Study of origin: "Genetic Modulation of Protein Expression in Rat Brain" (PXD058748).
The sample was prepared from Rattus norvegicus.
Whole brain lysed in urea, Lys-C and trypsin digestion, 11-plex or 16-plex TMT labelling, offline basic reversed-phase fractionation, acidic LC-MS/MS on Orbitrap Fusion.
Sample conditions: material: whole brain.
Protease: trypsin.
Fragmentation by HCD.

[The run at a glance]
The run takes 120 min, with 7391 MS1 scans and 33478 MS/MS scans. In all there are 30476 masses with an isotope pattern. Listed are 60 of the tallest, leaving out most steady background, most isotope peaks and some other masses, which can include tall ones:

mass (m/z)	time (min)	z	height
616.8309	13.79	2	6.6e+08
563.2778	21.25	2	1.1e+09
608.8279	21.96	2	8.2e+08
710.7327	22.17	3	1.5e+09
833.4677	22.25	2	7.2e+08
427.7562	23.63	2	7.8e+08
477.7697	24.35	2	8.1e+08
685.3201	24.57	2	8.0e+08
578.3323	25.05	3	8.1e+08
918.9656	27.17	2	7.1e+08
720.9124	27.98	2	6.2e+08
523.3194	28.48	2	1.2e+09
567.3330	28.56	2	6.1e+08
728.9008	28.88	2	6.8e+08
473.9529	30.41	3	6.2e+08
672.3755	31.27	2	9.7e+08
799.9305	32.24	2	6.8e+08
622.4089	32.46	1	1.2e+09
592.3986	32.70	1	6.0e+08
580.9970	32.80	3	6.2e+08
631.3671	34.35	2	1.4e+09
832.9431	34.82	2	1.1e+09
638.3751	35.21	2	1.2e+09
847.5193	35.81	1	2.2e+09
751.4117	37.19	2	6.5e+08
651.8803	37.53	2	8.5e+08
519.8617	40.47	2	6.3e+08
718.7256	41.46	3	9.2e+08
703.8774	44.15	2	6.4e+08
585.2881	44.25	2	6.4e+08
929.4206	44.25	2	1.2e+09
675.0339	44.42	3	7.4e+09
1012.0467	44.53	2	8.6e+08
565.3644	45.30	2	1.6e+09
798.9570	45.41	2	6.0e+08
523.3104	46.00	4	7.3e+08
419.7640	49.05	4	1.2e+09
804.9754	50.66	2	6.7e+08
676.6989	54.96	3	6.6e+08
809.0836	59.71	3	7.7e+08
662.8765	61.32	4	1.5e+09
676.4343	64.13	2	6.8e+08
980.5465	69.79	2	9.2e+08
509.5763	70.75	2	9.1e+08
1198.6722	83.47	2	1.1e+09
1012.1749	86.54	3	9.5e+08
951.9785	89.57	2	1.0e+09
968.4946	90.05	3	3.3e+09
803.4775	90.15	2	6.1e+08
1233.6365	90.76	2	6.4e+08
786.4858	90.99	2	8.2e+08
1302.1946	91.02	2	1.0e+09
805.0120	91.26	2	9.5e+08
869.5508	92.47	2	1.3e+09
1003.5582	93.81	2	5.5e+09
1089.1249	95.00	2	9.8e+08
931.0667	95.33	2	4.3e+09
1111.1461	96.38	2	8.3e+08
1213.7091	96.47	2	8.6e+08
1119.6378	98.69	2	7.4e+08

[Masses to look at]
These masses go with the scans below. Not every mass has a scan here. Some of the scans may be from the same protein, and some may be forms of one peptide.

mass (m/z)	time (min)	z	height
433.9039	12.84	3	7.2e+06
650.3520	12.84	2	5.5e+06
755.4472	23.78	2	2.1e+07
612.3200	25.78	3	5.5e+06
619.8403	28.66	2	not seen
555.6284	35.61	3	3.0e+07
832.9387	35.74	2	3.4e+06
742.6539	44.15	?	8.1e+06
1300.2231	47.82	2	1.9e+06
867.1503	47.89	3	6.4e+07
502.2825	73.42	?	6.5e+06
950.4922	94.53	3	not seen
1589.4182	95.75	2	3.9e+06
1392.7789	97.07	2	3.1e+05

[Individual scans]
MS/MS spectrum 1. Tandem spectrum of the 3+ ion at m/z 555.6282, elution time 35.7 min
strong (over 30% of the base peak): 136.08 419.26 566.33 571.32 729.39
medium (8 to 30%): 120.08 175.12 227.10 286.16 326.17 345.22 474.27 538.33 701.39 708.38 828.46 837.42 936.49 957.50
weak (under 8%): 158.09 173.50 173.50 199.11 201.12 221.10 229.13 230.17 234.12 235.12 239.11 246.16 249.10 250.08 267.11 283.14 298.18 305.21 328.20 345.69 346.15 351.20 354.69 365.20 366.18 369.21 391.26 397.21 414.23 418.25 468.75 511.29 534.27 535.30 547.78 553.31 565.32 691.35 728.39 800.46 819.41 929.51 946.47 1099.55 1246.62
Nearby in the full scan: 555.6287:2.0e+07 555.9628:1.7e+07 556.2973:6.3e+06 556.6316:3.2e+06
Fragment assignments:
* 120.08 = imm. F
* 136.08 = imm. Y
* 158.09 = y1-17
* 175.12 = y1
* 199.11 = int PE-28
* 227.10 = int PE
* 229.13 = y2-17
* 235.12 = int HP
* 239.11 = int EH-28
* 246.16 = y2
* 249.10 = int EH-18
* 267.11 = int EH
* 286.16 = y5(2+)
* 305.21 = intact tag
* 326.17 = int PEV
* 328.20 = y3-17
* 345.22 = y3
* 345.69 = y6-18(2+)
* 354.69 = y6(2+)
* 366.18 = int VEH
* 391.26 = a1
* 397.21 = int PEVA
* 419.26 = b1
* 468.75 = y8(2+)
* 474.27 = y4
* 538.33 = a2
* 547.78 = b6(2+)
* 553.31 = y5-18
* 566.33 = b2
* 571.32 = y5
* 691.35 = y6-17
* 701.39 = a3
* 708.38 = y6
* 729.39 = b3
* 800.46 = a4
* 819.41 = y7-18
* 828.46 = b4
* 837.42 = y7
* 929.51 = a5
* 936.49 = y8
* 957.50 = b5
* 1099.55 = y9
* 1246.62 = y10
Call: (tmtpro)-NFYVEHPEVAR (near certain, 99%)
Source protein: RNA helicase (Ddx17, A6HSS3)

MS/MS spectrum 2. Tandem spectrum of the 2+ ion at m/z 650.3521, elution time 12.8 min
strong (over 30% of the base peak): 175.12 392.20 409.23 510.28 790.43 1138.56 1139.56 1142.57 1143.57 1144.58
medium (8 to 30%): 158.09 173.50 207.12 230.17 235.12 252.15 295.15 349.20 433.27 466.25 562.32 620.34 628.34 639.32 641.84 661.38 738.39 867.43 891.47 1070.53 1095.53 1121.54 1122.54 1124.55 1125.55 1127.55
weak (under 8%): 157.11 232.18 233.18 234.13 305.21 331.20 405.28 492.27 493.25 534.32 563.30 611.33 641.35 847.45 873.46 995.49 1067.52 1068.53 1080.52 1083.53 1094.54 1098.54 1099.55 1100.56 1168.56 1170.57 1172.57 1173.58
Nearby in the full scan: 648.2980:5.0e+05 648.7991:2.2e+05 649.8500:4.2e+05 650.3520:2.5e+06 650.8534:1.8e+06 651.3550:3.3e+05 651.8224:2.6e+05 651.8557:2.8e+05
Fragment assignments:
* 157.11 = y1-18
* 158.09 = y1-17
* 175.12 = y1
* 207.12 = int PH-28
* 235.12 = int PH
* 295.15 = y2-17
* 305.21 = intact tag
* 392.20 = y3-17
* 405.28 = a1
* 409.23 = y3
* 433.27 = b1
* 492.27 = y4-18
* 493.25 = y4-17
* 510.28 = y4
* 534.32 = a2
* 562.32 = b2
* 563.30 = b7(2+)
* 639.32 = y5
* 641.35 = precursor-18(2+)
* 641.84 = precursor-17(2+)
* 661.38 = b3
* 738.39 = y6
* 790.43 = b4
* 867.43 = y7
* 873.46 = b5-18
* 891.47 = b5
Call: (tmtpro)-QEVETPHR (near certain, 99%)
Source protein: Protein Shroom2 (Shroom2, Q7TP36)

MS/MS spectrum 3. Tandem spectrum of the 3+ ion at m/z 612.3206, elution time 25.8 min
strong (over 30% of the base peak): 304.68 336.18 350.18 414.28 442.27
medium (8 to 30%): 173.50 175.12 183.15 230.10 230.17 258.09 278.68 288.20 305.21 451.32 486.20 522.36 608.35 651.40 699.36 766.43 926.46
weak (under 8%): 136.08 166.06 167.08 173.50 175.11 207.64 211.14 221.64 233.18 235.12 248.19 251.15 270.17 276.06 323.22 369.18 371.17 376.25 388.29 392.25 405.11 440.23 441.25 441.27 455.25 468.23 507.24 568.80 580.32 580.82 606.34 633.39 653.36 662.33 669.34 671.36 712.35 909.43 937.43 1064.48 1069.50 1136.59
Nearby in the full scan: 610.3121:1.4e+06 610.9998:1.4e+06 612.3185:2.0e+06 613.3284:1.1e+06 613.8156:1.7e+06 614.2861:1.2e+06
Fragment assignments:
* 183.15 = int PL-28
* 211.14 = int PL
* 221.64 = b1(2+)
* 230.10 = int PC(cam)-28
* 258.09 = int PC(cam)
* 270.17 = b2(2+)
* 276.06 = int C(cam)D
* 305.21 = intact tag
* 350.18 = b3(2+)
* 371.17 = int C(cam)PL
* 405.11 = int C(cam)DE
* 414.28 = a1
* 442.27 = b1
* 451.32 = y1
* 455.25 = b5(2+)
* 468.23 = int PC(cam)PL
* 486.20 = int PLC(cam)D
* 522.36 = y2
* 568.80 = y7(2+)
* 633.39 = y3-18
* 651.40 = y3
* 671.36 = a3
* 699.36 = b3
* 766.43 = y4
* 909.43 = y5-17
* 926.46 = y5
* 1136.59 = y7
Call: (tmtpro)-HPC(cam)PLC(cam)DEAK(tmtpro) (near certain, 99%)
Source protein: Glutaredoxin-like protein (C18h5orf63, A0ABK0L350)

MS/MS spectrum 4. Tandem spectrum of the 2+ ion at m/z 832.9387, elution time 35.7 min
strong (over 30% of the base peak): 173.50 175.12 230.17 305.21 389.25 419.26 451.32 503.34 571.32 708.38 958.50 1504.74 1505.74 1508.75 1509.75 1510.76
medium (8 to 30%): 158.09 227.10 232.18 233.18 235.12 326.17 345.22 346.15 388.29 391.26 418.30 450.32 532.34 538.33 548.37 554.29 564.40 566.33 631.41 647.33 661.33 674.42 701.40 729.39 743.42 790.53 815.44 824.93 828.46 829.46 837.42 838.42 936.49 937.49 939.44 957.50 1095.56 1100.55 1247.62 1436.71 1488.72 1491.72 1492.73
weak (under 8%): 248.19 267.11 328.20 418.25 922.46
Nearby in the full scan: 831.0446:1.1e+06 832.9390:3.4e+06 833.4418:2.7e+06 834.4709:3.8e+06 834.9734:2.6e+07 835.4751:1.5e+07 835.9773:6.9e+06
Same neutral mass as scan 1, in a different charge state and at about the same time. The peaks in common include scan 1's b4, b5, y1, y3, y5, y6, y7 and y8.
Fragment assignments:
* 158.09 = y1-17
* 175.12 = y1
* 305.21 = intact tag
* 326.17 = int PEV
* 328.20 = y3-17
* 345.22 = y3
* 391.26 = a1
* 419.26 = b1
* 538.33 = a2
* 554.29 = y5-17
* 566.33 = b2
* 571.32 = y5
* 701.40 = a3
* 708.38 = y6
* 729.39 = b3
* 828.46 = b4
* 837.42 = y7
* 936.49 = y8
* 957.50 = b5
Call: (tmtpro)-NFYVEHPEVAR (near certain, 99%)
Source protein: RNA helicase (Ddx17, A6HSS3)

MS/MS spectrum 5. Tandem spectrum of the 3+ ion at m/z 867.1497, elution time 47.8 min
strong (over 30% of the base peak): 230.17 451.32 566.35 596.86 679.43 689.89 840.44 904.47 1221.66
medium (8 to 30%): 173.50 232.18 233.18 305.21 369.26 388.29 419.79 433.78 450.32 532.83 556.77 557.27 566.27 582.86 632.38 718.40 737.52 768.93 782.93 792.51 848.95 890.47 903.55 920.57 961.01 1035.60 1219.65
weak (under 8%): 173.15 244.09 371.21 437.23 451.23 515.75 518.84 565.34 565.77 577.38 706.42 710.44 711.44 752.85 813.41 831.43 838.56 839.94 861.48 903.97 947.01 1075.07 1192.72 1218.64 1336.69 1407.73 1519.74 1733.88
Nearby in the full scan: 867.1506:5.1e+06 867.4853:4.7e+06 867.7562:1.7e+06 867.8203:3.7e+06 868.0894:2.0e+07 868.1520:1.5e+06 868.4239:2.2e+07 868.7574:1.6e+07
Fragment assignments:
* 244.09 = int DQ
* 305.21 = intact tag
* 369.26 = b1(2+)
* 433.78 = b2(2+)
* 451.32 = y1
* 532.83 = b4(2+)
* 566.35 = y2
* 596.86 = b5(2+)
* 632.38 = b6(2+)
* 679.43 = y3
* 689.89 = b7(2+)
* 718.40 = b8(2+)
* 737.52 = b1
* 782.93 = b9(2+)
* 792.51 = y4
* 831.43 = b10-18(2+)
* 838.56 = a2
* 840.44 = b10(2+)
* 861.48 = precursor-17(3+)
* 903.55 = y5-17
* 904.47 = b11(2+)
* 920.57 = y5
* 961.01 = b12(2+)
* 1035.60 = y6
* 1075.07 = b14(2+)
* 1192.72 = b5
* 1221.66 = y8
* 1336.69 = y9
* 1407.73 = y10
* 1733.88 = y13
Call: (tmtpro)-K(tmtpro)EPTQADGEDQILDK(tmtpro) (near certain, 99%)
Source protein: Erythrocyte membrane protein band 4.1-like 2 (Epb41l2, A0A0G2K162)

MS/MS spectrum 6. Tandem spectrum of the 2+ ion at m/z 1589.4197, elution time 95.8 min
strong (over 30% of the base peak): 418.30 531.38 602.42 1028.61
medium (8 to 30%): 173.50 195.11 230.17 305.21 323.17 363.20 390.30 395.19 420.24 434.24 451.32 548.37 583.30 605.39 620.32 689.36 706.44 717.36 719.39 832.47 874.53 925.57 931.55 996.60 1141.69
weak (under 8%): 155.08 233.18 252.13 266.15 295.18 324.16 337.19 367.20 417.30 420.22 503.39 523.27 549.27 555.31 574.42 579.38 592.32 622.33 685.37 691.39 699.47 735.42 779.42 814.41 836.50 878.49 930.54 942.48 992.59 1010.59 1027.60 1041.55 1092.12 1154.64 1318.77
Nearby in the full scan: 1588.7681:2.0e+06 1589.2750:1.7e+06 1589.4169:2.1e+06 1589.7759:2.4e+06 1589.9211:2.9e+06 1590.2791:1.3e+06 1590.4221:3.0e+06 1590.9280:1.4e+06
Fragment assignments:
* 155.08 = int PG
* 195.11 = int PP
* 252.13 = int PGP
* 266.15 = int APP
* 305.21 = intact tag
* 323.17 = int APGP
* 324.16 = int PPE
* 337.19 = int PPAA
* 363.20 = int PAPP
* 390.30 = a1
* 395.19 = int APPE
* 418.30 = b1
* 420.22 = int PGPAP
* 434.24 = int PPPAA
* 451.32 = y1
* 503.39 = a2
* 523.27 = int PPAAW
* 531.38 = b2
* 548.37 = y2
* 549.27 = int PPEAPG
* 574.42 = a3
* 602.42 = b3
* 605.39 = y3
* 620.32 = int PPPAAW
* 622.33 = int PPAAWV
* 699.47 = b4
* 706.44 = y4
* 874.53 = y6
* 925.57 = b6
* 930.54 = y16(2+)
* 931.55 = y7
* 996.60 = b7
* 1010.59 = y8-18
* 1028.61 = y8
* 1141.69 = y9
* 1318.77 = b11
Call: (tmtpro)-LLAPPEAPGPAPPPAAWVIPGPATGPK(tmtpro) (near certain, 99%)
Source protein: Calmodulin regulated spectrin-associated protein family, member 3 (Camsap3, A0A8I6AHT4)

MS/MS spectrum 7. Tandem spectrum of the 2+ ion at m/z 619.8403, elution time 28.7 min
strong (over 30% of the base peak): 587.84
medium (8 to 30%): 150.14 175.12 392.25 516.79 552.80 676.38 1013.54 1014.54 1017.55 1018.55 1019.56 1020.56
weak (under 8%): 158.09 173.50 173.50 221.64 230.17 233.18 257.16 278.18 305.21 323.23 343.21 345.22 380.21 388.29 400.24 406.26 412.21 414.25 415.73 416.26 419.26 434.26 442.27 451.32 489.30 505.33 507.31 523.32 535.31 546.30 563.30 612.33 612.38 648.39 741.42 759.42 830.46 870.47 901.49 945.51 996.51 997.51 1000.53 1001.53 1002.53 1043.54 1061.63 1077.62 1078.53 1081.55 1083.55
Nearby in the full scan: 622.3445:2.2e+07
Fragment assignments:
* 158.09 = y1-17
* 175.12 = y1
* 257.16 = y2-17
* 305.21 = intact tag
* 345.22 = y3
* 406.26 = a1
* 416.26 = y4
* 434.26 = b1
* 535.31 = a2
* 563.30 = b2
* 587.84 = precursor-64(2+)
* 612.38 = y6-64
* 648.39 = a3
* 676.38 = b3
* 741.42 = y7-64
* 759.42 = b4-64
* 830.46 = b5-64
* 901.49 = b6-64
Call: (tmtpro)-EELM(ox)AAVR (very likely, 90%)
Source protein: 26S proteasome non-ATPase regulatory subunit 6 (Psmd6, Q6PCT9)

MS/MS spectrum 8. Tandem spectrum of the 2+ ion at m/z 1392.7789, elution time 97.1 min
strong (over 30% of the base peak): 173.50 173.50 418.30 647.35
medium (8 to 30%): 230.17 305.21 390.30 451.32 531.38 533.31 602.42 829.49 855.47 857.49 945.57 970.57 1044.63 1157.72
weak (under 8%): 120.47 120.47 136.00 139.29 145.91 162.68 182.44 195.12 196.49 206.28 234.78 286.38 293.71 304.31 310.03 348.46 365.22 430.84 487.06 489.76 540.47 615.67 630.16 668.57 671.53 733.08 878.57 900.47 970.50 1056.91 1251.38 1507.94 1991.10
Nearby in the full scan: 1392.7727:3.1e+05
Fragment assignments:
* 305.21 = intact tag
* 390.30 = a1
* 418.30 = b1
* 451.32 = y1
* 531.38 = b2
* 602.42 = b3
* 855.47 = y4
* 945.57 = b7
* 970.50 = y5
* 1044.63 = b8
* 1157.72 = b9
Call: (tmtpro)-ILATGANVILTTGGIDDMC(cam)LK(tmtpro) (very likely, 90%)
Source protein: T-complex protein 1 subunit alpha (Tcp1, P28480)

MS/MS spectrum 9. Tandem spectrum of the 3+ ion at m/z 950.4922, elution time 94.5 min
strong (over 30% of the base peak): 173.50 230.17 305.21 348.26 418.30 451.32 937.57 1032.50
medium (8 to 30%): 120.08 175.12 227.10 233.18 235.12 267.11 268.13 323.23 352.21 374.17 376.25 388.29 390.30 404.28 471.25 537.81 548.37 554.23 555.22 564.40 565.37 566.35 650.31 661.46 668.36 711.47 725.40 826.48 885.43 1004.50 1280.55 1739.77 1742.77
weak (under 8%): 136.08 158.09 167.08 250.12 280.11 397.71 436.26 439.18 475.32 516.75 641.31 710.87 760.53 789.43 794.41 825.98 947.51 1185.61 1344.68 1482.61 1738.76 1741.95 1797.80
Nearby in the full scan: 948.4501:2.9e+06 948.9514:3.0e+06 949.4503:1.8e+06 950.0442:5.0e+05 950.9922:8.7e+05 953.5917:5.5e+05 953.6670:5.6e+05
Fragment assignments:
* 120.08 = imm. F
* 305.21 = intact tag
* 374.17 = int PEF
* 390.30 = a1
* 418.30 = b1
* 451.32 = y1
* 537.81 = y6(2+)
* 564.40 = y2
* 565.37 = b2
* 711.47 = y3
* 725.40 = b3
* 885.43 = b4
* 937.57 = y5
* 1004.50 = a5
* 1032.50 = b5
Call: (tmtpro)-LFC(cam)C(cam)FPSTMVVEHPEFLK(tmtpro) (near certain, 99%)
Source protein: Gelsolin (Gsn, A0A8I5ZZX4)

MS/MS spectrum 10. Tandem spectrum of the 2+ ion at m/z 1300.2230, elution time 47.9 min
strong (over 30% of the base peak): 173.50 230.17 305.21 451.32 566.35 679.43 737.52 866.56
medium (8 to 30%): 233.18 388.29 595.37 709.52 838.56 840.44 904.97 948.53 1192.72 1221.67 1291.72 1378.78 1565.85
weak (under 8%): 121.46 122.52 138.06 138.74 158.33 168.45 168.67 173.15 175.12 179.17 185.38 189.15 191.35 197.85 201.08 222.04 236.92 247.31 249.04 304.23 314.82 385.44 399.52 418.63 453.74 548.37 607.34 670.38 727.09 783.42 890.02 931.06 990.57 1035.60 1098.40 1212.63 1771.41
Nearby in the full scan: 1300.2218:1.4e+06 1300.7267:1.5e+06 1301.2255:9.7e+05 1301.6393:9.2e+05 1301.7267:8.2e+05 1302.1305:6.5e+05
The same neutral mass as scan 5, at another charge and at about the same time. Recurring here: that scan's b1, b5, b10(2+), y1, y2, y3, y6 and y8.
Fragment assignments:
* 305.21 = intact tag
* 451.32 = y1
* 566.35 = y2
* 679.43 = y3
* 709.52 = a1
* 737.52 = b1
* 838.56 = a2
* 840.44 = b10(2+)
* 866.56 = b2
* 1035.60 = y6
* 1192.72 = b5
* 1221.67 = y8
* 1291.72 = precursor-17(2+)
* 1378.78 = b7
Call: (tmtpro)-K(tmtpro)EPTQADGEDQILDK(tmtpro) (near certain, 99%)
Source protein: Erythrocyte membrane protein band 4.1-like 2 (Epb41l2, A0A0G2K162)

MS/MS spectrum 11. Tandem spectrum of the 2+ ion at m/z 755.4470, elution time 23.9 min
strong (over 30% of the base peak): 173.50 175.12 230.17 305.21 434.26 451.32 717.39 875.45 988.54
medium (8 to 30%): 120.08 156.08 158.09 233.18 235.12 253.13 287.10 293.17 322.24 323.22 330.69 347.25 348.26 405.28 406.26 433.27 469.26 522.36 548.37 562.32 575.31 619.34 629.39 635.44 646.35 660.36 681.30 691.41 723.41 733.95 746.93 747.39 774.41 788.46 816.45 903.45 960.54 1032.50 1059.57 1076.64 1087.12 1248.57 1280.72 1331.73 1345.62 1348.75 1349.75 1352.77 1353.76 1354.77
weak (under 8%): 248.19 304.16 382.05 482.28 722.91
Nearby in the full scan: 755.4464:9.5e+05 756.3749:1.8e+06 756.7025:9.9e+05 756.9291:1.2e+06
Fragment assignments:
* 305.21 = intact tag
* 406.26 = a1
* 434.26 = b1
* 451.32 = y1
* 522.36 = y2
* 562.32 = b2
* 619.34 = b3
* 635.44 = y3
* 746.93 = precursor-17(2+)
* 747.39 = b4
* 875.45 = b5
* 960.54 = a6
* 988.54 = b6
* 1059.57 = b7
* 1076.64 = y7
Call: (tmtpro)-EQGQQLAK(tmtpro) (near certain, 99%)
Source protein: Ras-related protein Rab-15 (Rab15, P35289)

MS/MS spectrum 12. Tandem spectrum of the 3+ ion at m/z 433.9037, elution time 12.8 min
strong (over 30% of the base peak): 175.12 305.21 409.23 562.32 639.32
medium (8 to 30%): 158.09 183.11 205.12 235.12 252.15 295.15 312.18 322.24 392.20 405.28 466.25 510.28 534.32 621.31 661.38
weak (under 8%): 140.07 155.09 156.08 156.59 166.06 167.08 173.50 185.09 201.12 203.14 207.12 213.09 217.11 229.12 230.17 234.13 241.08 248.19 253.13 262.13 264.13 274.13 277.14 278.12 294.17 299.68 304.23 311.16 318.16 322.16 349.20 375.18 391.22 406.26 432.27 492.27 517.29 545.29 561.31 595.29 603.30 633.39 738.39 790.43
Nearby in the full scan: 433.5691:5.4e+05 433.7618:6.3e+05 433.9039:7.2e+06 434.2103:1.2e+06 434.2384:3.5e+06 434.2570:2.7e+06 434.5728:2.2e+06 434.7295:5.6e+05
The same neutral mass as scan 2, at another charge and at about the same time. Recurring here: scan 2's b2, b3, b4, y1, y3, y4, y5 and y6.
Fragment assignments:
* 156.59 = y2(2+)
* 158.09 = y1-17
* 175.12 = y1
* 201.12 = int EV-28
* 205.12 = y3(2+)
* 207.12 = int PH-28
* 229.12 = int EV
* 235.12 = int PH
* 294.17 = y2-18
* 295.15 = y2-17
* 305.21 = intact tag
* 311.16 = y5-18(2+)
* 312.18 = y2
* 391.22 = y3-18
* 392.20 = y3-17
* 405.28 = a1
* 409.23 = y3
* 492.27 = y4-18
* 510.28 = y4
* 534.32 = a2
* 545.29 = b2-17
* 562.32 = b2
* 621.31 = y5-18
* 633.39 = a3
* 639.32 = y5
* 661.38 = b3
* 738.39 = y6
* 790.43 = b4
Call: (tmtpro)-QEVETPHR (near certain, 99%)
Source protein: Protein Shroom2 (Shroom2, Q7TP36)

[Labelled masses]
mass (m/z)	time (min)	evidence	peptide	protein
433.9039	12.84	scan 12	(tmtpro)-QEVETPHR	Shroom2
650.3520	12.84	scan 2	(tmtpro)-QEVETPHR	Shroom2
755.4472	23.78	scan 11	(tmtpro)-EQGQQLAK(tmtpro)	Rab15
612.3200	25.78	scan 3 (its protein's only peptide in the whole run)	(tmtpro)-HPC(cam)PLC(cam)DEAK(tmtpro)	C18h5orf63 (rests on one peptide)
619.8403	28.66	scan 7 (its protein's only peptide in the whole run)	(tmtpro)-EELM(ox)AAVR	Psmd6 (rests on one peptide)
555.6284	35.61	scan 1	(tmtpro)-NFYVEHPEVAR	Ddx17
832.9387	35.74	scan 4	(tmtpro)-NFYVEHPEVAR	Ddx17
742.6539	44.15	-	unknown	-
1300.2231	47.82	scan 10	(tmtpro)-K(tmtpro)EPTQADGEDQILDK(tmtpro)	Epb41l2
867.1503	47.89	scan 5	(tmtpro)-K(tmtpro)EPTQADGEDQILDK(tmtpro)	Epb41l2
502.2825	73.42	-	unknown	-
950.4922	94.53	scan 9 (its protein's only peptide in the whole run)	(tmtpro)-LFC(cam)C(cam)FPSTMVVEHPEFLK(tmtpro)	Gsn (rests on one peptide)
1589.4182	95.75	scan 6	(tmtpro)-LLAPPEAPGPAPPPAAWVIPGPATGPK(tmtpro)	Camsap3
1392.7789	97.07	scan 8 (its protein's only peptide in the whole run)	(tmtpro)-ILATGANVILTTGGIDDMC(cam)LK(tmtpro)	Tcp1 (rests on one peptide)